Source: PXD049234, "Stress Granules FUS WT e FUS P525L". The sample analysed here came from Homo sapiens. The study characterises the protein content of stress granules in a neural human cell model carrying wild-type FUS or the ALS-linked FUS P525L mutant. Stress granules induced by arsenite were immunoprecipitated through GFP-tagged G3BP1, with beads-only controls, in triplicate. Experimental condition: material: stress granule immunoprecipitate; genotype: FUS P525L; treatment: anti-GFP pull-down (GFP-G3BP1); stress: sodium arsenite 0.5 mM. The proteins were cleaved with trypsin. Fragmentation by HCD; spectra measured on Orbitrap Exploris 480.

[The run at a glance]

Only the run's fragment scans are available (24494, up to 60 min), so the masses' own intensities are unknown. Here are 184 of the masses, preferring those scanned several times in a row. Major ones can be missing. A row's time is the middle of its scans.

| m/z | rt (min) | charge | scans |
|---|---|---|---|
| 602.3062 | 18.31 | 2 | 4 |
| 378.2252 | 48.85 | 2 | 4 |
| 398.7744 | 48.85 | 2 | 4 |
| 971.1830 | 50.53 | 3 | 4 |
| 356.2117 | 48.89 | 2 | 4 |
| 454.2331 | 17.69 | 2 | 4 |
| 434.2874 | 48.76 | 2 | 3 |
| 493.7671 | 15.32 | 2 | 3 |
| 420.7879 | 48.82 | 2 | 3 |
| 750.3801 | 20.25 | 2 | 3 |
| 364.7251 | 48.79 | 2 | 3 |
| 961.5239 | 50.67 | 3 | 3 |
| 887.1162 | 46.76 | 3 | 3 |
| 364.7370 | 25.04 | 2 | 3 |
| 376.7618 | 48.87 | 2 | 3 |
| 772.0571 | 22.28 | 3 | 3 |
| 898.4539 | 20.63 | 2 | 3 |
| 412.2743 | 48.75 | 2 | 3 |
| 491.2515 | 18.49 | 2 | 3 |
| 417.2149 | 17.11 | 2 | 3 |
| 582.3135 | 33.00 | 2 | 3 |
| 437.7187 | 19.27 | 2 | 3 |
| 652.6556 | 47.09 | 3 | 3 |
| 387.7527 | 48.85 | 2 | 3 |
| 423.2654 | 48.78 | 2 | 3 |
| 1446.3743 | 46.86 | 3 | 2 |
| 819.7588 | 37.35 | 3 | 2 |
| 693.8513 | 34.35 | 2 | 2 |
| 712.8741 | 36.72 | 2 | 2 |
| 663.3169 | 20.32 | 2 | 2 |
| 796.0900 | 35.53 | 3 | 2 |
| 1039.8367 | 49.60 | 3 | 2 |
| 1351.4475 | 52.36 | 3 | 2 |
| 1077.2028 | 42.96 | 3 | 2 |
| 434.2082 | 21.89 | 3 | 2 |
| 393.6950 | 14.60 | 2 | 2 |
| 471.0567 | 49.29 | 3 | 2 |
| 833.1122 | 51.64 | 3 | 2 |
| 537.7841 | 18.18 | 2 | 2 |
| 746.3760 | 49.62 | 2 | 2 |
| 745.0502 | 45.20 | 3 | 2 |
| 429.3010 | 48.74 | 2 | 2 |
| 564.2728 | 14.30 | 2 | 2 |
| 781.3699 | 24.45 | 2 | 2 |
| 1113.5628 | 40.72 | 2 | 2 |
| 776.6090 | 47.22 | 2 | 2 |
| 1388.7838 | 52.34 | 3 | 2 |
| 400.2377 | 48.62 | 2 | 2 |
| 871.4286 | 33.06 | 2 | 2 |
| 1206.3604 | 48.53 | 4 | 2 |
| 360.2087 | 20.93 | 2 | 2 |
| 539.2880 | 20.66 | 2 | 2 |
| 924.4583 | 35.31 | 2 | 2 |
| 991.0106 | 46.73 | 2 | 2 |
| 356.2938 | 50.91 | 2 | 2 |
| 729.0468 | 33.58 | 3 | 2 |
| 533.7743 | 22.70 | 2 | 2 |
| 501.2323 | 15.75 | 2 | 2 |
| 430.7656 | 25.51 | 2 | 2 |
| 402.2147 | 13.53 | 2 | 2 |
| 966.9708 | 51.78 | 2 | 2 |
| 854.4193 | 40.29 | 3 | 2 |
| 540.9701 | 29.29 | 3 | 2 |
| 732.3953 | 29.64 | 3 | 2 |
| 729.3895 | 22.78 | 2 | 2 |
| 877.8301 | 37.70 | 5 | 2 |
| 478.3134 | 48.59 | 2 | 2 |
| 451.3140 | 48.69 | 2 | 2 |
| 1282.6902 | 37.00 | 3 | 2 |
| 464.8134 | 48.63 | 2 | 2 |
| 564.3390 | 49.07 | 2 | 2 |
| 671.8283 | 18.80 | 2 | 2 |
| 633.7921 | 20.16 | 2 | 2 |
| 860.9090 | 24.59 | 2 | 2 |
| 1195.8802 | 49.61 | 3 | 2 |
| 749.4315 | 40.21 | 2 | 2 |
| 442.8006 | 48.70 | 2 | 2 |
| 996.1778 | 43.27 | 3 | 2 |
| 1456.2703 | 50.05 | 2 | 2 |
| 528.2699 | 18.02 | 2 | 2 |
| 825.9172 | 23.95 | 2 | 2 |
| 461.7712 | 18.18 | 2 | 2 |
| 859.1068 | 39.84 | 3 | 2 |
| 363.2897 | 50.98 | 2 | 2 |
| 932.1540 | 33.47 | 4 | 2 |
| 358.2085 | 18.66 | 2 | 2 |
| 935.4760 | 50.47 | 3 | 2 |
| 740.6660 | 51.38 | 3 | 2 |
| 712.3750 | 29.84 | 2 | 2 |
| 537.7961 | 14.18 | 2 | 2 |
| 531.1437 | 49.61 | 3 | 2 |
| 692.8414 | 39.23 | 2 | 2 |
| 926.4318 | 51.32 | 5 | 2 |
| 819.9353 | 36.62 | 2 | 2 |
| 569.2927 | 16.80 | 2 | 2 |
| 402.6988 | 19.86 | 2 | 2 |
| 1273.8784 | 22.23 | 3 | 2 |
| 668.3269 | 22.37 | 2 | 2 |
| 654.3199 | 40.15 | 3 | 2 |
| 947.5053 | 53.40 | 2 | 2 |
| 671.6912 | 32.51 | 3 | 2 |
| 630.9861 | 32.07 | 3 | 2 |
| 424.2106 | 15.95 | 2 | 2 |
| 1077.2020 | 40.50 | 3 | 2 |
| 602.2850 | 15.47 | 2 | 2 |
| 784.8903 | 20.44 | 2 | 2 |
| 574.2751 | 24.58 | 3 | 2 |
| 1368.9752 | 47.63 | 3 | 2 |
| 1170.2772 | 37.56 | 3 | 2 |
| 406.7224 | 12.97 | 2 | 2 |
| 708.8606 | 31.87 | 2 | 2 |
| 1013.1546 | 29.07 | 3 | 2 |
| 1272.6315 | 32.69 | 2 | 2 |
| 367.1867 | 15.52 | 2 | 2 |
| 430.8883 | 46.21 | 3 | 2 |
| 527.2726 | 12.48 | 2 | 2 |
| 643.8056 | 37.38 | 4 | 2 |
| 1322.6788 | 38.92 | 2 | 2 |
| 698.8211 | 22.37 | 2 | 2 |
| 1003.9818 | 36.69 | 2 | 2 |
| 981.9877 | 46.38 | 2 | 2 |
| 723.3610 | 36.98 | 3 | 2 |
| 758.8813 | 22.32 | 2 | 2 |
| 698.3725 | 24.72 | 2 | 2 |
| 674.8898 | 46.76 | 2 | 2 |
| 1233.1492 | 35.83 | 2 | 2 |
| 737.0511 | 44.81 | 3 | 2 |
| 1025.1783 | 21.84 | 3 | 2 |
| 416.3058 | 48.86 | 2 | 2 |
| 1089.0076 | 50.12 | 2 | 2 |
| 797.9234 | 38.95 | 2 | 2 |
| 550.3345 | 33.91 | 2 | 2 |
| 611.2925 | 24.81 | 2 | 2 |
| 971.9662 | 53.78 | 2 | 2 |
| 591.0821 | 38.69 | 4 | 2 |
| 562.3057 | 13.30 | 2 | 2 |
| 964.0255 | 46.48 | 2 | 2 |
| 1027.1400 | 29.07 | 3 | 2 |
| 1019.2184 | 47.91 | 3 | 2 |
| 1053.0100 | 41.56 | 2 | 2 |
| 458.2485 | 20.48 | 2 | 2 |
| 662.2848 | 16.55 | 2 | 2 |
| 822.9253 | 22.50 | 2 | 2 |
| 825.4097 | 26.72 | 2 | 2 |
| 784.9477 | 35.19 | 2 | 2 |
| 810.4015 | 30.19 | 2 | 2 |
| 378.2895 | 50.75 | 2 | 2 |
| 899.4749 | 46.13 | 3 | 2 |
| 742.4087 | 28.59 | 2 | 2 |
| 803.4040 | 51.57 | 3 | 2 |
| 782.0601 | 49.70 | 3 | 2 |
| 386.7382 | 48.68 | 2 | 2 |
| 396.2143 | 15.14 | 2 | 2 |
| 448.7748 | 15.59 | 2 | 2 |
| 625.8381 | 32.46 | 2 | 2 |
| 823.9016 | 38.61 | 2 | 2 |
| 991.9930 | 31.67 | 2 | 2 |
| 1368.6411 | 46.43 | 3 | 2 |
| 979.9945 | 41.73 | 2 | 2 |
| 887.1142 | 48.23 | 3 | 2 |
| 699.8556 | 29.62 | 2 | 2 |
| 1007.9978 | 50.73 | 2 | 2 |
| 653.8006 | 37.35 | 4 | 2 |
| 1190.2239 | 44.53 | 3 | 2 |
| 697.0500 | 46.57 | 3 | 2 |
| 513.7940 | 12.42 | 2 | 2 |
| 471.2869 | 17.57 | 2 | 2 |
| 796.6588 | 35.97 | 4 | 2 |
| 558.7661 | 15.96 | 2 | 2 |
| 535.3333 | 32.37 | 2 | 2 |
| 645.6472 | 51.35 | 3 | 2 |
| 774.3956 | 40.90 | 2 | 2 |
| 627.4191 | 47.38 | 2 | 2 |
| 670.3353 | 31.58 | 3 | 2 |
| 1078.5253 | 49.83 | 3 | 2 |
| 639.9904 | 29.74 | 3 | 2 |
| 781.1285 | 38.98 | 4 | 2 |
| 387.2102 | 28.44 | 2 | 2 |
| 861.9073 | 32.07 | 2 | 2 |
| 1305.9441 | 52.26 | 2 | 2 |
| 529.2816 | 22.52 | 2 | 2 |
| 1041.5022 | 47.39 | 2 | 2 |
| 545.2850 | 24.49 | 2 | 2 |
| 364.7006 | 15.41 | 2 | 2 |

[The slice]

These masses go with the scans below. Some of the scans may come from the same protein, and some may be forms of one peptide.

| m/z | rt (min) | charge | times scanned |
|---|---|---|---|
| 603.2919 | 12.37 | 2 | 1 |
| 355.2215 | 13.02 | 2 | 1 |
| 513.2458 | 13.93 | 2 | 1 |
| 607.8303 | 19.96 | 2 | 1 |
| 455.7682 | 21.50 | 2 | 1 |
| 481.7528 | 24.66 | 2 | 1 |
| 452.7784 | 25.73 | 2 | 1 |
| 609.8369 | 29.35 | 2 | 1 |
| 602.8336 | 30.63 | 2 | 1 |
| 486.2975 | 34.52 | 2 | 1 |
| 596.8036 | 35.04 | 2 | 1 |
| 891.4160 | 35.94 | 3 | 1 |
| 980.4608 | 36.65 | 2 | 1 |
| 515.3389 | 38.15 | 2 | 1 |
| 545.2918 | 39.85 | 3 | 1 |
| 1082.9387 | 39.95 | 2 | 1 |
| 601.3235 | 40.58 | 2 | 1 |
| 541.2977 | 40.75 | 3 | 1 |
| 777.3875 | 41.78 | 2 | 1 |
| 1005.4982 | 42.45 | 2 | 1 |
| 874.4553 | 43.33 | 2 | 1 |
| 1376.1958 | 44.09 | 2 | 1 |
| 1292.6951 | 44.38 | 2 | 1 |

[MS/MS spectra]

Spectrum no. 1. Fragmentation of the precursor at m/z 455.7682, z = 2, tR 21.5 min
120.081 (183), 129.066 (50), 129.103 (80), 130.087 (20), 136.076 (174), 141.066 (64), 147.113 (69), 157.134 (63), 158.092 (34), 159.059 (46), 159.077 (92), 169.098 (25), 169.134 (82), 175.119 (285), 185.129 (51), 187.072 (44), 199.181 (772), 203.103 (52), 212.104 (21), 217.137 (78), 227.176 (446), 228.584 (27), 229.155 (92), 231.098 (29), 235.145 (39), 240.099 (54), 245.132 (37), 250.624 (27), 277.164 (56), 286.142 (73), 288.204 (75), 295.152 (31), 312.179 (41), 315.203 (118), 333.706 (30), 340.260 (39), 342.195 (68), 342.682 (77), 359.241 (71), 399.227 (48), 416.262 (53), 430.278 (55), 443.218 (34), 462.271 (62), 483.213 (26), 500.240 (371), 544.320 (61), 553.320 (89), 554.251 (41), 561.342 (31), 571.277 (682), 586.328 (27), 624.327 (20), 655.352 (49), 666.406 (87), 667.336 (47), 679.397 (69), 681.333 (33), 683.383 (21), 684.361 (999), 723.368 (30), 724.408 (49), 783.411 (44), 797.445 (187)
Annotation: 175.119 is y1+ +R; 312.179 is y2+ +H; 443.218 is y3+ +M; 500.240 is y4+ +G; 250.624 is y4++; 571.277 is y5+ +A; 286.142 is y5++; 684.361 is y6+ +L; 342.682 is y6++; 797.445 is y7+ +L; 399.227 is y7++; 227.176 is b2+ +LL; 340.260 is b3+ +L; 158.092 is y1-NH3+; 295.152 is y2-NH3+; 483.213 is y4-NH3+; 554.251 is y5-NH3+; 667.336 is y6-NH3+; 199.181 is a2+; 129.066 is AG internal; 157.134 is LA-CO internal; 185.129 is LA internal
ID: LLLAGMHR
Match probability: 0.99

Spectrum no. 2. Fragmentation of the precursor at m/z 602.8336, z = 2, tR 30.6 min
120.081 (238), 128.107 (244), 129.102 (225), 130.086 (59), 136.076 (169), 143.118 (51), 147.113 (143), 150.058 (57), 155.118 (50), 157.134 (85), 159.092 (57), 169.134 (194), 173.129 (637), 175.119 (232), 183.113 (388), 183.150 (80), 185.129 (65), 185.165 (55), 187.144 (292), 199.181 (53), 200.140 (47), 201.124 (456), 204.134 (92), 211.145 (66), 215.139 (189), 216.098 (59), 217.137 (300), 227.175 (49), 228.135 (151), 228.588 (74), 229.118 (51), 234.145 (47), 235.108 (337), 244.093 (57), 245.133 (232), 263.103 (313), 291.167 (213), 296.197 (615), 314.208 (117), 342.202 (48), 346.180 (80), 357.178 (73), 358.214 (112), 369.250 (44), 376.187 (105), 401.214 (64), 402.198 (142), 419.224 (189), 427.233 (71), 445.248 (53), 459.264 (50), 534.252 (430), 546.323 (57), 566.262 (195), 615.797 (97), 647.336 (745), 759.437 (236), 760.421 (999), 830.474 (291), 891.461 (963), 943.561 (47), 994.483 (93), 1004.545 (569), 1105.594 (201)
Annotation: 147.113 is y1+ +K; 204.134 is y2+ +G; 291.167 is y3+ +S; 419.224 is y4+ +Q; 534.252 is y5+ +D; 647.336 is y6+ +L; 760.421 is y7+ +L; 891.461 is y8+ +M; 1004.545 is y9+ +L; 1105.594 is y10+ +T; 201.124 is b2+ +VT; 314.208 is b3+ +L; 445.248 is b4+ +M; 129.102 is y1-H2O+; 130.086 is y1-NH3+; 401.214 is y4-H2O+; 402.198 is y4-NH3+; 183.113 is b2-H2O+; 296.197 is b3-H2O+; 427.233 is b4-H2O+; 173.129 is a2+; 187.144 is TL-CO internal; 199.181 is LL-CO internal; 215.139 is TL internal; 216.098 is QS internal; 217.137 is LM-CO internal; 227.175 is LL internal; 229.118 is LD internal; 244.093 is DQ internal; 245.133 is LM internal; 342.202 is LLD internal; 346.180 is TLM internal; 357.178 is LDQ internal; 358.214 is LML internal; 459.264 is TLML internal
ID: VTLMLLDQSGK
Match probability: 0.99

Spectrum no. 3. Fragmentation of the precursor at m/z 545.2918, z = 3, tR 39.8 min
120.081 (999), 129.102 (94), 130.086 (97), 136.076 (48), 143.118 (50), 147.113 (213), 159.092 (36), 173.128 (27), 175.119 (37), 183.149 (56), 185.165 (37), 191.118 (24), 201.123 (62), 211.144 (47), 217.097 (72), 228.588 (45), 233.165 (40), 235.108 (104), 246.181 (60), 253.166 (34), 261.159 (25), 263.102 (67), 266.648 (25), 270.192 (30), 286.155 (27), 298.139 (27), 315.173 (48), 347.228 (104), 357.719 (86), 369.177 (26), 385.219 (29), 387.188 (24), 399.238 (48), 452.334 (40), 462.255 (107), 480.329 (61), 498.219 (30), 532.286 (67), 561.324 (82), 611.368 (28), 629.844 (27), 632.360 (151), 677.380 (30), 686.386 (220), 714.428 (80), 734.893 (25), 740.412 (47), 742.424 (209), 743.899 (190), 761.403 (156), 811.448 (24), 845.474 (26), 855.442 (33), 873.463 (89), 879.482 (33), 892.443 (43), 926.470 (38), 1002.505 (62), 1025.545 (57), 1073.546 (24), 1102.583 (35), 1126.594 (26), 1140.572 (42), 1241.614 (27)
Annotation: 147.113 is y1+ +K; 246.181 is y2+ +V; 347.228 is y3+ +T; 462.255 is y4+ +D; 561.324 is y5+ +V; 632.360 is y6+ +A; 761.403 is y7+ +E; 892.443 is y8+ +M; 1102.583 is y10+ +PL; 629.844 is y11++ +R; 686.386 is y12++ +L; 743.899 is y13++ +D; 263.102 is b2+ +FD; 532.286 is b4+ +LR; 266.648 is b4++; 315.173 is b5++ +P; 742.424 is b6+ +L; 873.463 is b7+ +M; 1002.505 is b8+ +E; 1073.546 is b9+ +A; 129.102 is y1-H2O+; 130.086 is y1-NH3+; 677.380 is y12-H2O++; 734.893 is y13-H2O++; 235.108 is a2+; 714.428 is a6+; 845.474 is a7+; 173.128 is TV-CO internal; 183.149 is PL-CO internal; 201.123 is TV internal; 211.144 is PL internal; 270.192 is LR internal; 385.219 is DLR internal; 387.188 is AVDT internal; 480.329 is LRPL internal; 120.081 is imm(F)
ID: FDLRPLMEAVDTVK
Match probability: 0.99

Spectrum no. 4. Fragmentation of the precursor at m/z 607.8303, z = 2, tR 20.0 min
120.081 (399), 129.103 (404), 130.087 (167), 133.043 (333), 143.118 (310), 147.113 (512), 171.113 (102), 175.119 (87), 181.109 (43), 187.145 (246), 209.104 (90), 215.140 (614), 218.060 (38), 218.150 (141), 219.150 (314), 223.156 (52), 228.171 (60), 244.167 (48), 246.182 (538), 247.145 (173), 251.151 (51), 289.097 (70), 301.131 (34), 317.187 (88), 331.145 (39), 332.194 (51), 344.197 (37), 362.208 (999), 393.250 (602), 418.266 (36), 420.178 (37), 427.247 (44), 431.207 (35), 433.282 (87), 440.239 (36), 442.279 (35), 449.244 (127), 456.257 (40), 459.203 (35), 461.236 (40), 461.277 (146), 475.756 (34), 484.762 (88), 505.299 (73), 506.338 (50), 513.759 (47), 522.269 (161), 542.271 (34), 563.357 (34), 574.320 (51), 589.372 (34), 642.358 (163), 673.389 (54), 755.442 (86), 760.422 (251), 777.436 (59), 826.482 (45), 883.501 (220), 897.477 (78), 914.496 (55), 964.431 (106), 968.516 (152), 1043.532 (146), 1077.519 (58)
Annotation: 147.113 is y1+ +K; 218.150 is y2+ +A; 332.194 is y3+ +N; 461.236 is y4+ +E; 574.320 is y5+ +L; 673.389 is y6+ +V; 760.422 is y7+ +S; 897.477 is y8+ +H; 449.244 is y8++; 968.516 is y9+ +A; 484.762 is y9++; 247.145 is b2+ +FV; 542.271 is b5+ +AHS; 129.103 is y1-H2O+; 130.087 is y1-NH3+; 440.239 is y8-H2O++; 475.756 is y9-H2O++; 219.150 is a2+; 120.081 is imm(F)
ID: FVAHSVLENAK
Match probability: 0.99
Looks chimeric with: GLC(+57.02)GAIHSSIAK (2+, m/z 607.32): 171.113 is b2+; 331.145 is b3+; 418.266 is y4+; 459.203 is b5+; 505.299 is y5+; 642.358 is y6+; 755.442 is y7+; 826.482 is y8+; 883.501 is y9+; 1043.532 is y10+

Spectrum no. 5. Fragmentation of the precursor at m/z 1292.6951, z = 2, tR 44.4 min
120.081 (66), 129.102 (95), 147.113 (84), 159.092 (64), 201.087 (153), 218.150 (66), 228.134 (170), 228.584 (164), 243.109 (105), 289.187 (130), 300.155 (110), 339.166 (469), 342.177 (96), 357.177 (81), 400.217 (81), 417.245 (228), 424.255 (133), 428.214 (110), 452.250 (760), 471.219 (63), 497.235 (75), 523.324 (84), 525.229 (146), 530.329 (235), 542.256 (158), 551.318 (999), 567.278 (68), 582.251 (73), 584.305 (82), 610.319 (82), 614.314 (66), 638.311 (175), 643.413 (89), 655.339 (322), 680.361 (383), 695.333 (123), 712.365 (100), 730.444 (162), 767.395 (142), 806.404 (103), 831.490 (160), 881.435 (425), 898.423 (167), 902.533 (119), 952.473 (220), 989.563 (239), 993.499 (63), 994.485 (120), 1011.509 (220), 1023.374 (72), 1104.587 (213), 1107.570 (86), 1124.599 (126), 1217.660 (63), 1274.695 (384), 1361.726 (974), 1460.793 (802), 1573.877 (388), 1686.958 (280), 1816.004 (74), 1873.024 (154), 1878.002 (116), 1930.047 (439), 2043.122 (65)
Annotation: 147.113 is y1+ +K; 218.150 is y2+ +A; 289.187 is y3+ +A; 417.245 is y4+ +Q; 530.329 is y5+ +I; 643.413 is y6+ +L; 730.444 is y7+ +S; 831.490 is y8+ +T; 902.533 is y9+ +A; 989.563 is y10+ +S; 1104.587 is y11+ +D; 1274.695 is y13+ +GL; 1361.726 is y14+ +S; 1460.793 is y15+ +V; 1573.877 is y16+ +I; 1686.958 is y17+ +L; 1816.004 is y18+ +E; 1873.024 is y19+ +G; 1930.047 is y20+ +G; 2043.122 is y21+ +L; 201.087 is b2+ +AE; 300.155 is b3+ +V; 428.214 is b4+ +Q; 542.256 is b5+ +N; 655.339 is b6+ +L; 712.365 is b7+ +G; 898.423 is b9+ +GE; 1011.509 is b10+ +L; 1124.599 is b11+ +I; 129.102 is y1-H2O+; 400.217 is y4-NH3+; 525.229 is b5-NH3+; 638.311 is b6-NH3+; 695.333 is b7-NH3+; 993.499 is b10-H2O+; 994.485 is b10-NH3+; 1107.570 is b11-NH3+; 228.134 is VQ internal; 243.109 is QN internal; 339.166 is EVQ-H2O internal; 342.177 is VQN internal; 357.177 is EVQ internal; 471.219 is EVQN internal
ID: AEVQNLGGELIVSGLDSATSLIQAAK
Match probability: 0.99

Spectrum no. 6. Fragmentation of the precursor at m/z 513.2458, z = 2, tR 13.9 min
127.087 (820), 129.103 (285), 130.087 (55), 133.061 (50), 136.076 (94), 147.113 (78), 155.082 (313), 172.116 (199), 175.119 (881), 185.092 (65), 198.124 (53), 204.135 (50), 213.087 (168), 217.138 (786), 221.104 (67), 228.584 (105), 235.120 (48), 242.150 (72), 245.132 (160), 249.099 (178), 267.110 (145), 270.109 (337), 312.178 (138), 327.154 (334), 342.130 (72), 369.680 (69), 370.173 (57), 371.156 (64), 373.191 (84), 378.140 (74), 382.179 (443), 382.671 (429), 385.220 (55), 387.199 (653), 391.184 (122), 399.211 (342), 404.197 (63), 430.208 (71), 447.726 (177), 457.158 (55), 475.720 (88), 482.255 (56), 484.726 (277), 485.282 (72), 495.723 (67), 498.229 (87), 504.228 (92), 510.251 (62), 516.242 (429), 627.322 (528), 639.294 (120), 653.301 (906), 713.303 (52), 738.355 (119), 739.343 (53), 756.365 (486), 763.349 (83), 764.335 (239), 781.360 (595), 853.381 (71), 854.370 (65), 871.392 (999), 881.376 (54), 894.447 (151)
Annotation: 175.119 is y1+ +R; 387.199 is y3+ +PD; 516.242 is y4+ +E; 653.301 is y5+ +H; 327.154 is y5++; 781.360 is y6+ +Q; 391.184 is y6++; 894.447 is y7+ +L; 447.726 is y7++; 245.132 is b2+ +ML; 373.191 is b3+ +Q; 510.251 is b4+ +H; 639.294 is b5+ +E; 370.173 is y3-NH3+; 498.229 is y4-H2O+; 763.349 is y6-H2O+; 764.335 is y6-NH3+; 382.179 is y6-H2O++; 382.671 is y6-NH3++; 217.138 is a2+; 482.255 is a4+; 185.092 is PD-CO internal; 213.087 is PD internal; 242.150 is LQ internal; 249.099 is HE-H2O internal; 267.110 is HE internal; 342.130 is EPD internal
ID: MLQHEPDR
Match probability: 0.99

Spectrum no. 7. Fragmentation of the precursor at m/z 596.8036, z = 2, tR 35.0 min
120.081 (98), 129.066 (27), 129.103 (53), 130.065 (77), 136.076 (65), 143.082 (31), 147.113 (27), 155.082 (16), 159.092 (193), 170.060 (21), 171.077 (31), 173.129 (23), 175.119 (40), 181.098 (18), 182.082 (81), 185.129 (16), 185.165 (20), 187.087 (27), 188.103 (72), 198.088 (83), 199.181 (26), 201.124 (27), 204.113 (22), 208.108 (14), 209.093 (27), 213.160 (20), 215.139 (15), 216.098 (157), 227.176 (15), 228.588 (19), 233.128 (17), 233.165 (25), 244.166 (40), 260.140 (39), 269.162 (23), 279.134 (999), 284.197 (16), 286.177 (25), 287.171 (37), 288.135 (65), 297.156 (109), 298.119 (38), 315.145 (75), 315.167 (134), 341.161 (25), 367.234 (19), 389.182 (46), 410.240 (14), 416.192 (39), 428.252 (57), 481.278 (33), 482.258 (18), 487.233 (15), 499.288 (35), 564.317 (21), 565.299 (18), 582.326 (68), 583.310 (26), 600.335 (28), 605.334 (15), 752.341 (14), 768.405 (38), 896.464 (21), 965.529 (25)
Annotation: 182.082 is y1+ +Y; 279.134 is y2+ +P; 216.098 is b2+ +NT; 315.167 is b3+ +V; 428.252 is b4+ +L; 499.288 is b5+ +A; 600.335 is b6+ +T; 389.182 is y3-H2O+; 198.088 is b2-H2O+; 297.156 is b3-H2O+; 410.240 is b4-H2O+; 481.278 is b5-H2O+; 482.258 is b5-NH3+; 582.326 is b6-H2O+; 583.310 is b6-NH3+; 768.405 is b7-H2O+; 896.464 is b8-H2O+; 188.103 is a2+; 287.171 is a3+; 173.129 is TV-CO internal; 185.129 is LA internal; 185.165 is VL-CO internal; 201.124 is TV internal; 213.160 is VL internal; 260.140 is TW-CO internal; 284.197 is VLA internal; 286.177 is LAT internal; 288.135 is TW internal; 315.145 is WQ internal; 416.192 is TWQ internal; 487.233 is ATWQ internal; 136.076 is imm(Y); 159.092 is imm(W)
ID: NTVLATWQPY
Match probability: 0.99

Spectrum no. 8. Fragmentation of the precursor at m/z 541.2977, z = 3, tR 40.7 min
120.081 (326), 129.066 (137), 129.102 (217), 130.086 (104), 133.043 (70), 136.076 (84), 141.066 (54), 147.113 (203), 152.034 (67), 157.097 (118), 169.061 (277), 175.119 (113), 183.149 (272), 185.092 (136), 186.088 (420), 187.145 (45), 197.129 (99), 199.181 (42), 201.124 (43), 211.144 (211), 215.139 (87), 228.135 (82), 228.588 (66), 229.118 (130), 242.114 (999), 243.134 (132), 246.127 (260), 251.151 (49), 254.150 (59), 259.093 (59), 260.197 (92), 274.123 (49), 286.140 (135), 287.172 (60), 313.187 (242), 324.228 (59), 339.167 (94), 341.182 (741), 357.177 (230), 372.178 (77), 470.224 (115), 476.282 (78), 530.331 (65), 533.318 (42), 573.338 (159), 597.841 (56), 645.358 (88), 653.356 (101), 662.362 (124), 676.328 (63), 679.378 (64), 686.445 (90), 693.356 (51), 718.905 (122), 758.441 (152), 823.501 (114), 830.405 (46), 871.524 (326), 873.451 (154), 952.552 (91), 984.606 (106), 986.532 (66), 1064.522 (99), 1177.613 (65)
Annotation: 147.113 is y1+ +K; 260.197 is y2+ +L; 187.145 is y3++ +I; 686.445 is y6+ +LAE; 823.501 is y7+ +H; 952.552 is y8+ +E; 533.318 is y9++ +L; 597.841 is y10++ +E; 662.362 is y11++ +E; 718.905 is y12++ +I; 186.088 is b2+ +GQ; 129.102 is y1-H2O+; 130.086 is y1-NH3+; 653.356 is y11-H2O++; 169.061 is b2-NH3+; 372.178 is IEE internal
ID: GQIEELEHLAEILK
Match probability: 0.99

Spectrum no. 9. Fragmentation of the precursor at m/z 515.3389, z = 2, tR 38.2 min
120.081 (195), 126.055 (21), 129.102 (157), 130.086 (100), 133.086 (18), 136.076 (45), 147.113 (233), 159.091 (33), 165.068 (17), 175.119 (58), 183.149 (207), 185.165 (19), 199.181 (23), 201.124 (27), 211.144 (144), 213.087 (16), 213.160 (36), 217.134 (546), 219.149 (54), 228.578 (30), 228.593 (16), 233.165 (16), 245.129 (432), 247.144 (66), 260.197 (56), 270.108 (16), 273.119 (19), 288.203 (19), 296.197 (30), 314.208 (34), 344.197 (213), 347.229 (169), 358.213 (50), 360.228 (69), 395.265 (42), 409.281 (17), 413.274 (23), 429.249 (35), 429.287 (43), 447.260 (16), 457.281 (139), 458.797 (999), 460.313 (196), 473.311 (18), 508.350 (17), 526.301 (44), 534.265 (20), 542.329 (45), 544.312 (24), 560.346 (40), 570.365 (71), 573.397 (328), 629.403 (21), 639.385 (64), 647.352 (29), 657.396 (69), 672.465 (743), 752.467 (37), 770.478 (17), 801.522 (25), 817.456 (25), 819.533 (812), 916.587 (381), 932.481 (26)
Annotation: 147.113 is y1+ +K; 260.197 is y2+ +L; 347.229 is y3+ +S; 460.313 is y4+ +L; 573.397 is y5+ +I; 672.465 is y6+ +V; 819.533 is y7+ +F; 916.587 is y8+ +P; 458.797 is y8++; 211.144 is b2+ +IP; 358.213 is b3+ +F; 457.281 is b4+ +V; 570.365 is b5+ +I; 770.478 is b7+ +LS; 129.102 is y1-H2O+; 130.086 is y1-NH3+; 801.522 is y7-H2O+; 752.467 is b7-H2O+; 183.149 is a2+; 429.287 is a4+; 185.165 is VI-CO internal; 201.124 is LS internal; 213.160 is VI internal; 217.134 is PF-CO internal; 219.149 is FV-CO internal; 245.129 is PF internal; 247.144 is FV internal; 296.197 is ILS-H2O internal; 314.208 is ILS internal; 344.197 is PFV internal; 360.228 is FVI internal; 413.274 is VILS internal; 473.311 is FVIL internal; 657.396 is PFVILS internal; 120.081 is imm(F)
ID: IPFVILSLK
Match probability: 0.99

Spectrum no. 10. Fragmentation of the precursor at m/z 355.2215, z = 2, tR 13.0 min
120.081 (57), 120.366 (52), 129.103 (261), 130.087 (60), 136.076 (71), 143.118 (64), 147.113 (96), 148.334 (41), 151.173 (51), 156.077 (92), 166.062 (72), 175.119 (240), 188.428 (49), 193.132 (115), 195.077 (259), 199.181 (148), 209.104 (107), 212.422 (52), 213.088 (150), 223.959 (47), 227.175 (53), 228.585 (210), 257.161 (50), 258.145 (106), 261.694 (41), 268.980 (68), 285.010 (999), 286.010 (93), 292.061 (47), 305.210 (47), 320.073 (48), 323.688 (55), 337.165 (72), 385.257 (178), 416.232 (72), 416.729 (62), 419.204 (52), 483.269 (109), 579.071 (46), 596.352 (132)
Annotation: 175.119 is y1+ +R; 483.269 is y5+; 596.352 is y6+ +L; 227.175 is b2+ +LL; 199.181 is a2+
ID: LLGGPPR
Match probability: 0.85

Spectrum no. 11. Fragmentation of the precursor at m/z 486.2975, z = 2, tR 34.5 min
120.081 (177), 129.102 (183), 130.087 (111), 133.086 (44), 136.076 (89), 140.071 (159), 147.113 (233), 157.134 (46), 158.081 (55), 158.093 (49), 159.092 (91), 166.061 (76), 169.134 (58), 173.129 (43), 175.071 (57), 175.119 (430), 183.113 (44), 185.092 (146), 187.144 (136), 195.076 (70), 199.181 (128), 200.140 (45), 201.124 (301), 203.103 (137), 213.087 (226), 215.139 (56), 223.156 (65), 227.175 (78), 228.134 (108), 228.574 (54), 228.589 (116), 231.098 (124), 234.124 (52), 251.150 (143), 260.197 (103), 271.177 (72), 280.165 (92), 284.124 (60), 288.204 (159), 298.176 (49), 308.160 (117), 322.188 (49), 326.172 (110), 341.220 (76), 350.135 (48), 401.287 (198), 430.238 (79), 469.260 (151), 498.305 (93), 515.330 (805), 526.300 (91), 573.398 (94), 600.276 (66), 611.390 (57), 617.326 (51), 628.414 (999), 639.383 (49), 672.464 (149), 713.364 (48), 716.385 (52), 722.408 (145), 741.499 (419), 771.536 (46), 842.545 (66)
Annotation: 175.119 is y1+ +R; 288.204 is y2+ +L; 401.287 is y3+ +L; 515.330 is y4+ +N; 628.414 is y5+ +L; 741.499 is y6+ +I; 842.545 is y7+ +T; 231.098 is b2+ +ET; 158.093 is y1-NH3+; 271.177 is y2-NH3+; 498.305 is y4-NH3+; 611.390 is y5-NH3+; 213.087 is b2-H2O+; 326.172 is b3-H2O+; 203.103 is a2+; 187.144 is TI-CO internal; 199.181 is IL-CO internal; 200.140 is LN-CO internal; 215.139 is TI internal; 227.175 is IL internal; 228.134 is LN internal; 341.220 is ILN internal
ID: ETILNLLR
Match probability: 0.99

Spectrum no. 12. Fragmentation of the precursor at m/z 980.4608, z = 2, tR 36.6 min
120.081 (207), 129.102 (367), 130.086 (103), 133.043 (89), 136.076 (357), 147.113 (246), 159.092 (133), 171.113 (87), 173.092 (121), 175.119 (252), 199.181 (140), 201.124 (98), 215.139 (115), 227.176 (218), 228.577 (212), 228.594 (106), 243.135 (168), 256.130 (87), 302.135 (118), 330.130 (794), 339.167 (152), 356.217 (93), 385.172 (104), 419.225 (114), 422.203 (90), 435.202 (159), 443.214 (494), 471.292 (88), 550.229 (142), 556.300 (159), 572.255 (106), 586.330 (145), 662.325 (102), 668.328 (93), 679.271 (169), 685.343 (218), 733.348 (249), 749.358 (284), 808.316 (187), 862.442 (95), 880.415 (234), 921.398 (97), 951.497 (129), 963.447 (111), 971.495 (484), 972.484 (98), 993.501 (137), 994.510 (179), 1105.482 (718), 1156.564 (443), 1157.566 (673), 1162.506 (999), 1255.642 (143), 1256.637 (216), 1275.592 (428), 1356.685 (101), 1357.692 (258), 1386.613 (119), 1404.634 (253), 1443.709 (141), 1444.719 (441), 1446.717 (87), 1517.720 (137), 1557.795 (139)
Annotation: 147.113 is y1+ +K; 435.202 is y3+ +C(+57.02)Q; 550.229 is y4+ +D; 679.271 is y5+ +E; 808.316 is y6+ +E; 921.398 is y7+ +I; 1105.482 is y9+ +PS; 1162.506 is y10+ +G; 1275.592 is y11+ +L; 1404.634 is y12+ +E; 1517.720 is y13+ +L; 330.130 is b3+ +DDV; 443.214 is b4+ +L; 556.300 is b5+ +L; 685.343 is b6+ +E; 129.102 is y1-H2O+; 130.086 is y1-NH3+; 1386.613 is y12-H2O+; 302.135 is a3+; 356.217 is LLE internal; 133.043 is imm(C(cam))
ID: DDVLLELGPSIEEDC(+57.02)QK
Match probability: 0.99

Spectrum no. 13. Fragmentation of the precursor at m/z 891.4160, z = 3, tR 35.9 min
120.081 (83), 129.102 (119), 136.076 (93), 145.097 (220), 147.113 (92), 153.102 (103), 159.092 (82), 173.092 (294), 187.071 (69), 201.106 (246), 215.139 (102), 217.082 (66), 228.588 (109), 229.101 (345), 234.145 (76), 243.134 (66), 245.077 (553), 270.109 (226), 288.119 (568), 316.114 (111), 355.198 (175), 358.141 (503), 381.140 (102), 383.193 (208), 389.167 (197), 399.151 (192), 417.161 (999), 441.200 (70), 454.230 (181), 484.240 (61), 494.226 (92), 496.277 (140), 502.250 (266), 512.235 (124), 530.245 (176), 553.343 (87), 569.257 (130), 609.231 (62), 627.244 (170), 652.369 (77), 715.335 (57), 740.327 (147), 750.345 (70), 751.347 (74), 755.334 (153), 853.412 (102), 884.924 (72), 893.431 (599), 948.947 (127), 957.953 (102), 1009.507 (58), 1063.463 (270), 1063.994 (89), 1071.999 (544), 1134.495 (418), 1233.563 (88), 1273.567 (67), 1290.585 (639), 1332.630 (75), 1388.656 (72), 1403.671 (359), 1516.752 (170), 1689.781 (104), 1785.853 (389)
Annotation: 147.113 is y1+ +K; 234.145 is y2+ +S; 454.230 is y4+ +GY; 569.257 is y5+ +D; 755.334 is y6+ +W; 1063.463 is y9+ +GNH; 1134.495 is y10+ +A; 1233.563 is y11+ +V; 1290.585 is y12+ +G; 1403.671 is y13+ +I; 1516.752 is y14+ +I; 1785.853 is y17+ +PGD; 893.431 is y17++; 957.953 is y18++ +E; 1071.999 is y20++ +PM; 173.092 is b2+ +TA; 288.119 is b3+ +D; 417.161 is b4+ +E; 530.245 is b5+ +I; 129.102 is y1-H2O+; 1273.567 is y12-NH3+; 884.924 is y17-NH3++; 948.947 is y18-H2O++; 270.109 is b3-H2O+; 399.151 is b4-H2O+; 512.235 is b5-H2O+; 740.327 is b7-H2O+; 145.097 is a2+; 389.167 is a4+; 502.250 is a5+; 187.071 is AD internal; 201.106 is PM-CO internal; 215.139 is EI-CO internal; 217.082 is DE-CO internal; 229.101 is PM internal; 243.134 is EI internal; 245.077 is DE internal; 316.114 is ADE internal; 358.141 is PME internal; 383.193 is PGDI internal; 496.277 is PGDII internal; 627.244 is PMEPGD internal; 136.076 is imm(Y); 159.092 is imm(W)
ID: TADEIPMEPGDIIGVAGNHWDGYSK
Match probability: 0.99

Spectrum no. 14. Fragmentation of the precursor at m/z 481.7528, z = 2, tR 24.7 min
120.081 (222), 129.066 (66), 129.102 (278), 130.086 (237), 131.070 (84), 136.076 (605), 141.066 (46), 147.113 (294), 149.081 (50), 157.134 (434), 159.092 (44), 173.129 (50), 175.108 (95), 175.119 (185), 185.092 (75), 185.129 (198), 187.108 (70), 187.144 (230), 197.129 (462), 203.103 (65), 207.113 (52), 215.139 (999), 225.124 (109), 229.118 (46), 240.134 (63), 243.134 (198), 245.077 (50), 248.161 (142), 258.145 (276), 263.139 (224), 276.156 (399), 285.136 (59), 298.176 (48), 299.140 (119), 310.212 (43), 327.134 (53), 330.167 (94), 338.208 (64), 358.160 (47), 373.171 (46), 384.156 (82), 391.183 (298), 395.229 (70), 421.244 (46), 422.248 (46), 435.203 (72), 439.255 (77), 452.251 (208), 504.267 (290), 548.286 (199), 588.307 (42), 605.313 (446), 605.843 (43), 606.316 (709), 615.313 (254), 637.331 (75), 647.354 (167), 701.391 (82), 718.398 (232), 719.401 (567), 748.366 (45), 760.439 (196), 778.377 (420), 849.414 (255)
Annotation: 147.113 is y1+ +K; 248.161 is y2+ +T; 395.229 is y3+ +F; 452.251 is y4+ +G; 615.313 is y5+ +Y; 778.377 is y6+ +Y; 849.414 is y7+ +A; 185.129 is b2+ +LA; 129.102 is y1-H2O+; 130.086 is y1-NH3+; 157.134 is a2+; 384.156 is YYG internal; 120.081 is imm(F); 136.076 is imm(Y)
ID: LAYYGFTK
Match probability: 0.99
Looks chimeric with: ELLTLDEK (2+, m/z 480.77): 243.134 is b2+; 276.156 is y2+; 391.183 is y3+; 504.267 is y4+; 605.313 is y5+; 718.398 is y6+

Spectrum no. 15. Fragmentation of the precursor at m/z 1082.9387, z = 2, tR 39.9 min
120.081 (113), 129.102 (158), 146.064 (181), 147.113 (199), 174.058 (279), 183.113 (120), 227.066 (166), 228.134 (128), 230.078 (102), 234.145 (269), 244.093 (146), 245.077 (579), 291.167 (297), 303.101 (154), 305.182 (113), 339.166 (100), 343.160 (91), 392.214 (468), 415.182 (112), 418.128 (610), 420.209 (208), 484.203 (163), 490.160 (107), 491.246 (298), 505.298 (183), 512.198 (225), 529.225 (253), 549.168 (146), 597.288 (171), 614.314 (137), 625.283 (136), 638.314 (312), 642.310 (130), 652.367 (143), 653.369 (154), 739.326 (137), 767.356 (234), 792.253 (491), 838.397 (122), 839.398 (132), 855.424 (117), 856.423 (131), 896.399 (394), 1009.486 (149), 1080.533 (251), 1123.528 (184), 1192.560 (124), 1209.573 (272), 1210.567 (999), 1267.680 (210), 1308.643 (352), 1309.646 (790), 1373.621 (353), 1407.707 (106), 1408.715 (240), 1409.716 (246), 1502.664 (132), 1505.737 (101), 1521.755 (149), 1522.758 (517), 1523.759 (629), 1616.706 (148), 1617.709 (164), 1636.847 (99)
Annotation: 147.113 is y1+ +K; 234.145 is y2+ +S; 291.167 is y3+ +G; 420.209 is y4+ +E; 491.246 is y5+ +A; 638.314 is y6+ +F; 767.356 is y7+ +E; 896.399 is y8+ +E; 1009.486 is y9+ +I; 1123.528 is y10+ +N; 1210.567 is y11+ +S; 1373.621 is y12+ +Y; 1502.664 is y13+ +E; 1616.706 is y14+ +N; 174.058 is b1+ +(+42.01)-M; 303.101 is b2+ +E; 418.128 is b3+ +D; 549.168 is b4+ +M; 792.253 is b6+ +NE; 129.102 is y1-H2O+; 146.064 is a1+; 227.066 is ED-H2O internal; 228.134 is NI internal; 244.093 is NE internal; 245.077 is ED internal; 490.160 is EDMN internal; 120.081 is imm(F); 1617.709 is y14+ iso1
ID: (+42.01)-MEDMNEYSNIEEFAEGSK
Match probability: 0.99
Looks chimeric with: LGEDNINVVEGNEQFISASK (2+, m/z 1082.03): 305.182 is y3+; 392.214 is y4+; 415.182 is b4+; 505.298 is y5+; 529.225 is b5+; 642.310 is b6+; 652.367 is y6+; 855.424 is b8+; 1080.533 is y10+; 1209.573 is y11+; 1308.643 is y12+; 1407.707 is y13+; 1521.755 is y14+

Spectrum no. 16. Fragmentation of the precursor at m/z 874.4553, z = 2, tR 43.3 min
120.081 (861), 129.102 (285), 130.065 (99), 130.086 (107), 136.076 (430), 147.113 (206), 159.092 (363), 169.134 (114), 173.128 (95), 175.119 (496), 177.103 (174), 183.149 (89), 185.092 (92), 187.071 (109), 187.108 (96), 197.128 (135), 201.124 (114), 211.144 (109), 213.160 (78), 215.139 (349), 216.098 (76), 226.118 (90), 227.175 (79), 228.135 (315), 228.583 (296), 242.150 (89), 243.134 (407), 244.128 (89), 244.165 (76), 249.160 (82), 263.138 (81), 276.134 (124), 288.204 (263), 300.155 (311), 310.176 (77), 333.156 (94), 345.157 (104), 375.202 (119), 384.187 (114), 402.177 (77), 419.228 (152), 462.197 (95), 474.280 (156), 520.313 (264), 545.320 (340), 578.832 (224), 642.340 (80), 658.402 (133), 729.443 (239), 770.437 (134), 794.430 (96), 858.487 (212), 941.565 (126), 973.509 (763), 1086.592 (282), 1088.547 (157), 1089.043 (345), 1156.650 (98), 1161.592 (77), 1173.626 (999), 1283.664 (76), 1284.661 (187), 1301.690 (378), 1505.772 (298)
Annotation: 175.119 is y1+ +R; 288.204 is y2+ +L; 474.280 is y3+ +W; 545.320 is y4+ +A; 658.402 is y5+ +I; 729.443 is y6+ +A; 858.487 is y7+ +E; 973.509 is y8+ +D; 1086.592 is y9+ +I; 1173.626 is y10+ +S; 1301.690 is y11+ +Q; 1505.772 is y13+ +GF; 243.134 is b2+ +LE; 300.155 is b3+ +G; 1283.664 is y11-H2O+; 1284.661 is y11-NH3+; 642.340 is y11-H2O++; 215.139 is a2+; 173.128 is SI-CO internal; 187.071 is EG internal; 201.124 is SI internal; 216.098 is QS internal; 276.134 is FQ internal; 333.156 is GFQ internal; 462.197 is EGFQ internal; 120.081 is imm(F); 159.092 is imm(W)
ID: LEGFQSIDEAIAWLR
Match probability: 0.99

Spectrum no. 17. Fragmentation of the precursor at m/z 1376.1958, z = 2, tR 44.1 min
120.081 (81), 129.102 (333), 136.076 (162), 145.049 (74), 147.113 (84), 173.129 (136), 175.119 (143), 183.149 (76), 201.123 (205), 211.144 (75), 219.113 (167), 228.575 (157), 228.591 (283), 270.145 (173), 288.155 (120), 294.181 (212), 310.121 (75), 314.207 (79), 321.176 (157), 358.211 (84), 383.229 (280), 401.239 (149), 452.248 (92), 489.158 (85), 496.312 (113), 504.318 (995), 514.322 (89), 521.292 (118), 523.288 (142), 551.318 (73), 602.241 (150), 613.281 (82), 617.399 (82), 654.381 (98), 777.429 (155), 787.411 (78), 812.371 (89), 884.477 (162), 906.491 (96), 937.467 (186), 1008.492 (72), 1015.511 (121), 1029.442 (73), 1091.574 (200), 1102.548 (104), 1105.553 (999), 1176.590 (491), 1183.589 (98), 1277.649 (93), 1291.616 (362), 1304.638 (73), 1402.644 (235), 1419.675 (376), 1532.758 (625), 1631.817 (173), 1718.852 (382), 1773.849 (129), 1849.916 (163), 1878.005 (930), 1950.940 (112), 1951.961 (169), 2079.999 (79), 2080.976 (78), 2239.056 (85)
Annotation: 147.113 is y1+ +K; 294.181 is y2+ +F; 504.318 is y4+ +PL; 617.399 is y5+ +L; 777.429 is y6+ +C(+57.02); 937.467 is y7+ +C(+57.02); 1008.492 is y8+ +A; 1105.553 is y9+ +P; 1176.590 is y10+ +A; 1291.616 is y11+ +D; 1419.675 is y12+ +Q; 1532.758 is y13+ +L; 1631.817 is y14+ +V; 1718.852 is y15+ +S; 1950.940 is y17+ +TM; 2079.999 is y18+ +E; 201.123 is b2+ +SL; 288.155 is b3+ +S; 401.239 is b4+ +L; 514.322 is b5+ +L; 129.102 is y1-H2O+; 1402.644 is y12-NH3+; 270.145 is b3-H2O+; 383.229 is b4-H2O+; 496.312 is b5-H2O+; 654.381 is b7-H2O+; 884.477 is b9-H2O+; 1015.511 is b10-H2O+; 1102.548 is b11-H2O+; 173.129 is a2+; 183.149 is LP-CO internal; 211.144 is LP internal; 314.207 is LSL internal; 358.211 is PLF internal; 489.158 is PAC(+57.02)C(+57.02) internal; 602.241 is PAC(+57.02)C(+57.02)L internal; 120.081 is imm(F)
ID: SLSLLSAETMSVLQDAPAC(+57.02)C(+57.02)LPLFK
Match probability: 0.99

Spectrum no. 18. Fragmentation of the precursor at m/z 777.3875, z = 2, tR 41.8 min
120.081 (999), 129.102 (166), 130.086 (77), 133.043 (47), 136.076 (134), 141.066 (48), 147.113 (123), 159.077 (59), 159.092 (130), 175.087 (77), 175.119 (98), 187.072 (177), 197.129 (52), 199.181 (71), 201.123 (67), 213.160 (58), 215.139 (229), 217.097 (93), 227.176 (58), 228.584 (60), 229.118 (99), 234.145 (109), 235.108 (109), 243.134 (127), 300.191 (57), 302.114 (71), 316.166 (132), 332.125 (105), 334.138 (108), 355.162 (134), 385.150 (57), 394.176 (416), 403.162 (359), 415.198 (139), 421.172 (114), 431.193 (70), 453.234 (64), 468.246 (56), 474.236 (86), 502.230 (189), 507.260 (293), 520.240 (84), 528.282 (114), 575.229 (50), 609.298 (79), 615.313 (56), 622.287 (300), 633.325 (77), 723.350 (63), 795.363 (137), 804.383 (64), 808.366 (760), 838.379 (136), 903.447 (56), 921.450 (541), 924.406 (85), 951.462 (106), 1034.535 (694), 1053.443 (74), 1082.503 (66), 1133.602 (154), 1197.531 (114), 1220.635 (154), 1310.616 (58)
Annotation: 147.113 is y1+ +K; 234.145 is y2+ +S; 394.176 is y3+ +C(+57.02); 507.260 is y4+ +I; 622.287 is y5+ +D; 808.366 is y6+ +W; 921.450 is y7+ +I; 1034.535 is y8+ +L; 1133.602 is y9+ +V; 1220.635 is y10+ +S; 187.072 is b2+ +AD; 334.138 is b3+ +F; 421.172 is b4+ +S; 520.240 is b5+ +V; 633.325 is b6+ +L; 129.102 is y1-H2O+; 130.086 is y1-NH3+; 903.447 is y7-H2O+; 403.162 is b4-H2O+; 502.230 is b5-H2O+; 615.313 is b6-H2O+; 159.077 is a2+; 199.181 is LI-CO internal; 201.123 is DI-CO internal; 213.160 is VL internal; 217.097 is FS-H2O internal; 227.176 is LI internal; 229.118 is DI internal; 235.108 is FS internal; 300.191 is SVL internal; 302.114 is WD internal; 415.198 is IWD internal; 528.282 is LIWD internal; 575.229 is WDIC(+57.02) internal; 120.081 is imm(F); 133.043 is imm(C(cam)); 159.092 is imm(W)
ID: ADFSVLIWDIC(+57.02)SK
Match probability: 0.99

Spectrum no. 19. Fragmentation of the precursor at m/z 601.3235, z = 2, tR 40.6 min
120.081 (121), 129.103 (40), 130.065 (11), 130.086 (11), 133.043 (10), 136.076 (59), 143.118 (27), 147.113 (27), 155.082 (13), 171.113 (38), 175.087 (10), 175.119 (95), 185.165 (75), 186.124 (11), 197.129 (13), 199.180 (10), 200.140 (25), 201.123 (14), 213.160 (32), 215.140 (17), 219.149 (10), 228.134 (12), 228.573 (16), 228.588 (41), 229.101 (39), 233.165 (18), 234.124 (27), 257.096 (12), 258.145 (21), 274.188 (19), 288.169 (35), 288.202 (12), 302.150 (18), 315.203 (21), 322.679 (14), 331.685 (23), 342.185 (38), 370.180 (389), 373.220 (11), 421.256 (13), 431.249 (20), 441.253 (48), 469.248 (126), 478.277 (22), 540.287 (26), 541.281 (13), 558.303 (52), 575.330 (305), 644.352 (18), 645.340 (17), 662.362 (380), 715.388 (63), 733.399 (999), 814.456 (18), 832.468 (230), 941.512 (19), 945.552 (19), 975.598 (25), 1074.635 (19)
Annotation: 175.119 is y1+ +R; 274.188 is y2+ +V; 421.256 is y3+ +F; 478.277 is y4+ +G; 575.330 is y5+ +P; 288.169 is y5++; 662.362 is y6+ +S; 331.685 is y6++; 733.399 is y7+ +A; 832.468 is y8+ +V; 945.552 is y9+ +L; 257.096 is b2+ +C(+39.99)I; 370.180 is b3+ +L; 469.248 is b4+ +V; 540.287 is b5+ +A; 558.303 is y5-NH3+; 644.352 is y6-H2O+; 645.340 is y6-NH3+; 322.679 is y6-H2O++; 715.388 is y7-H2O+; 814.456 is y8-H2O+; 229.101 is a2+; 342.185 is a3+; 441.253 is a4+; 143.118 is VA-CO internal; 155.082 is PG internal; 171.113 is VA internal; 185.165 is LV-CO internal; 213.160 is LV internal; 258.145 is VAS internal; 302.150 is PGF internal; 120.081 is imm(F)
ID: C(+39.99)ILVASPGFVR
Match probability: 0.75

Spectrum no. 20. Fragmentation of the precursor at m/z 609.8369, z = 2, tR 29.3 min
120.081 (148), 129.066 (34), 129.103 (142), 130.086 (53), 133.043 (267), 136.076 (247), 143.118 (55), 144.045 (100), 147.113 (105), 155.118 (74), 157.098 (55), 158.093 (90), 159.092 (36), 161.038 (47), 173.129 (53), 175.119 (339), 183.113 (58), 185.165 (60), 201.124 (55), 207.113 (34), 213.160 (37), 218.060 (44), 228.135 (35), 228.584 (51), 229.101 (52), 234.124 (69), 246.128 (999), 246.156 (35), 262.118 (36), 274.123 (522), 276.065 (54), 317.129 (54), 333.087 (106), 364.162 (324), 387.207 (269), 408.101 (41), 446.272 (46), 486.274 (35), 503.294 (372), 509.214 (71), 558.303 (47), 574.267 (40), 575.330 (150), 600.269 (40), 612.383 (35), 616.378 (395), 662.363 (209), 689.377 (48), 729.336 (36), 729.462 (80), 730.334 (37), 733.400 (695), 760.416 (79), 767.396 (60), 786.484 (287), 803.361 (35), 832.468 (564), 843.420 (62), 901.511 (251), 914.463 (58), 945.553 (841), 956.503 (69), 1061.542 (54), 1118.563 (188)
Annotation: 175.119 is y1+ +R; 575.330 is y5+; 662.363 is y6+ +S; 733.400 is y7+ +A; 832.468 is y8+ +V; 945.553 is y9+ +L; 274.123 is b2+ +C(+57.02)I; 387.207 is b3+ +L; 486.274 is b4+ +V; 158.093 is y1-NH3+; 558.303 is y5-NH3+; 133.043 is a1+; 246.128 is a2+; 185.165 is LV-CO internal; 213.160 is LV internal; 120.081 is imm(F)
ID: C(+57.02)ILVASPGFVR
Match probability: 0.99

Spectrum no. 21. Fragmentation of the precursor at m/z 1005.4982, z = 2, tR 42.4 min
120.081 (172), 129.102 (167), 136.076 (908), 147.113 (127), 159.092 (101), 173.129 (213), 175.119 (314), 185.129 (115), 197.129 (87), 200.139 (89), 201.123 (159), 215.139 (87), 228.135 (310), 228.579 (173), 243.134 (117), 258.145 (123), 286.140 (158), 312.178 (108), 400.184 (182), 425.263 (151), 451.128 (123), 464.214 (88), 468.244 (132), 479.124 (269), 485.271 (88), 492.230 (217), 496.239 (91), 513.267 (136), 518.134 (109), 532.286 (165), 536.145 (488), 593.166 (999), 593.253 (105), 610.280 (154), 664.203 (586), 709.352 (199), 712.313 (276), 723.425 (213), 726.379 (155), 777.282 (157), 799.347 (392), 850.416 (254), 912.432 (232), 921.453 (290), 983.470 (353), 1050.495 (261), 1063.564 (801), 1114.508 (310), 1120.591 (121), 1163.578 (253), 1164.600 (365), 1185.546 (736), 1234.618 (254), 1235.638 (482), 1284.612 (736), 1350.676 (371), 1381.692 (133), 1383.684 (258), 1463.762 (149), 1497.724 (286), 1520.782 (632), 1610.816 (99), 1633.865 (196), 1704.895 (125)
Annotation: 147.113 is y1+ +K; 492.230 is y4+ +TDE; 712.313 is y6+ +GY; 799.347 is y7+ +S; 912.432 is y8+ +L; 983.470 is y9+ +A; 1114.508 is y10+ +M; 1185.546 is y11+ +A; 1284.612 is y12+ +V; 1383.684 is y13+ +V; 1497.724 is y14+ +N; 1610.816 is y15+ +L; 286.140 is b3+ +GDL; 400.184 is b4+ +N; 513.267 is b5+ +L; 726.379 is b7+ +NV; 129.102 is y1-H2O+; 496.239 is b5-NH3+; 610.280 is b6-NH3+; 709.352 is b7-NH3+; 258.145 is a3+; 485.271 is a5+; 136.076 is imm(Y)
ID: GDLNLNVVAMALSGYTDEK
Match probability: 0.99

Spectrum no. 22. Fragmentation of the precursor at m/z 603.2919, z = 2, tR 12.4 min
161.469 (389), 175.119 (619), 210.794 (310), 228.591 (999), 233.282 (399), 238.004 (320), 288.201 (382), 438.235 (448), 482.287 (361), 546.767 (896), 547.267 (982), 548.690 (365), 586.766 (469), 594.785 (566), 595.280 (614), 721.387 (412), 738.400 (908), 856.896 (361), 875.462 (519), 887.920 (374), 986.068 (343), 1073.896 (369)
Annotation: 175.119 is y1+ +R; 288.201 is y2+ +L; 482.287 is y4+ +GH; 738.400 is y6+ +QQ; 875.462 is y7+ +H; 438.235 is y7++; 594.785 is prec-NH3++
ID: NSEHQQGHLR
Match probability: 0.99

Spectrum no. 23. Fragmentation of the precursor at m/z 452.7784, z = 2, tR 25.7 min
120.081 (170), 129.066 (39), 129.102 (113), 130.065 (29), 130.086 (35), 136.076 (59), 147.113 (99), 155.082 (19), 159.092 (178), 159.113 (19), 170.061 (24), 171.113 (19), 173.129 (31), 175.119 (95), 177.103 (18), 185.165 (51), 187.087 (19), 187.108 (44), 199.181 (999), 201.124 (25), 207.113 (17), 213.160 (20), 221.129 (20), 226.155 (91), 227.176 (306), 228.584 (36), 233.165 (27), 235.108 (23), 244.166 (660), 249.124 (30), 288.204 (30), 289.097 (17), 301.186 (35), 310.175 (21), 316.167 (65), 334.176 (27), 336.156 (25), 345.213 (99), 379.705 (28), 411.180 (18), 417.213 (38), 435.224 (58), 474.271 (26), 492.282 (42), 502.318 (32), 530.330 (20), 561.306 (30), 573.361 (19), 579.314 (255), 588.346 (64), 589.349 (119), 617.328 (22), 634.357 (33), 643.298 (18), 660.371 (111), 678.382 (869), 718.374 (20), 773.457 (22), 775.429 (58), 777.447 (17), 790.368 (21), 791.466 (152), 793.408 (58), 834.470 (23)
Annotation: 147.113 is y1+ +K; 244.166 is y2+ +P; 345.213 is y3+ +T; 492.282 is y4+ +F; 579.314 is y5+ +S; 678.382 is y6+ +V; 791.466 is y7+ +I; 227.176 is b2+ +II; 129.102 is y1-H2O+; 130.086 is y1-NH3+; 226.155 is y2-H2O+; 474.271 is y4-H2O+; 561.306 is y5-H2O+; 660.371 is y6-H2O+; 773.457 is y7-H2O+; 199.181 is a2+; 159.113 is VS-CO internal; 185.165 is IV-CO internal; 187.108 is VS internal; 207.113 is SF-CO internal; 213.160 is IV internal; 221.129 is FT-CO internal; 235.108 is SF internal; 249.124 is FT internal; 316.167 is VSF-H2O internal; 334.176 is VSF internal; 336.156 is SFT internal; 435.224 is VSFT internal; 120.081 is imm(F)
ID: IIVSFTPK
Match probability: 0.99

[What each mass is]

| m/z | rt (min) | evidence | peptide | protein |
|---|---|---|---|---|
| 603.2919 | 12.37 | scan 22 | NSEHQQGHLR | MARF1 |
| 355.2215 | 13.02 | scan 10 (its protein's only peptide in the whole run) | LLGGPPR | MTX1 (rests on one peptide) |
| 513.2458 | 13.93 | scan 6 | MLQHEPDR | PELO |
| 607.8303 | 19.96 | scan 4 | FVAHSVLENAK | TRAF5 |
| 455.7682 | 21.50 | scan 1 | LLLAGMHR | MIOS |
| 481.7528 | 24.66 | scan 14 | LAYYGFTK | MARF1 |
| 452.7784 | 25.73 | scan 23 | IIVSFTPK | MARF1 |
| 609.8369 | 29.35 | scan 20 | C(+57.02)ILVASPGFVR | PELO |
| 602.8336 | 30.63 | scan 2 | VTLMLLDQSGK | TRAF5 |
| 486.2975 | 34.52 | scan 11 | ETILNLLR | DHX57 |
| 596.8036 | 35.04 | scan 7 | NTVLATWQPY | EIF2A |
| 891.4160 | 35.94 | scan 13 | TADEIPMEPGDIIGVAGNHWDGYSK | FUT8 |
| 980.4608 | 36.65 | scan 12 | DDVLLELGPSIEEDC(+57.02)QK | MYD88 |
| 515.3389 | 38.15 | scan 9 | IPFVILSLK | MARF1 |
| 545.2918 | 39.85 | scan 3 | FDLRPLMEAVDTVK | TRAF5 |
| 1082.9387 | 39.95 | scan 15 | (+42.01)-MEDMNEYSNIEEFAEGSK | HNRNPDL |
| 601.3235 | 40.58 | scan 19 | C(+39.99)ILVASPGFVR (uncertain) | PELO, if the peptide is right |
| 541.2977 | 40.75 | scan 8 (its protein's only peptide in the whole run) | GQIEELEHLAEILK | RPGRIP1L (rests on one peptide) |
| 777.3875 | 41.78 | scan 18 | ADFSVLIWDIC(+57.02)SK | MIOS |
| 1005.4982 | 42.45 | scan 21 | GDLNLNVVAMALSGYTDEK | MIOS |
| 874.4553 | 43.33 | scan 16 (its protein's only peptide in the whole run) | LEGFQSIDEAIAWLR | FAM167A (rests on one peptide) |
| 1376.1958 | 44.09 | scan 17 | SLSLLSAETMSVLQDAPAC(+57.02)C(+57.02)LPLFK | MARF1 |
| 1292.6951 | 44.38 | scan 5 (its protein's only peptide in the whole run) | AEVQNLGGELIVSGLDSATSLIQAAK | CTNNA2 (or a close relative) (rests on one peptide) |

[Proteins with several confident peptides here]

- Scans 1, 18 and 21: 3 peptides of GATOR2 complex protein MIOS (MIOS, Q9NXC5). These scans cover residues 138-150, 199-206 and 550-568 of its 875 residues.
- Scans 2, 3 and 4: 3 peptides of TNF receptor-associated factor 5 (TRAF5, O00463). These scans cover residues 340-353, 482-492 and 524-534 of its 557 residues.
- Scans 6 and 20: 2 peptides of Protein pelota homolog (PELO, Q9BRX2). These scans cover residues 204-214 and 284-291 of its 385 residues. Scan 19 may belong here too.
- Scans 9, 14, 17, 22 and 23: 5 peptides of Meiosis regulator and mRNA stability factor 1 (MARF1, Q9Y4F3). These scans cover residues 578-585, 664-673, 875-899, 997-1005 and 1298-1305 of its 1742 residues.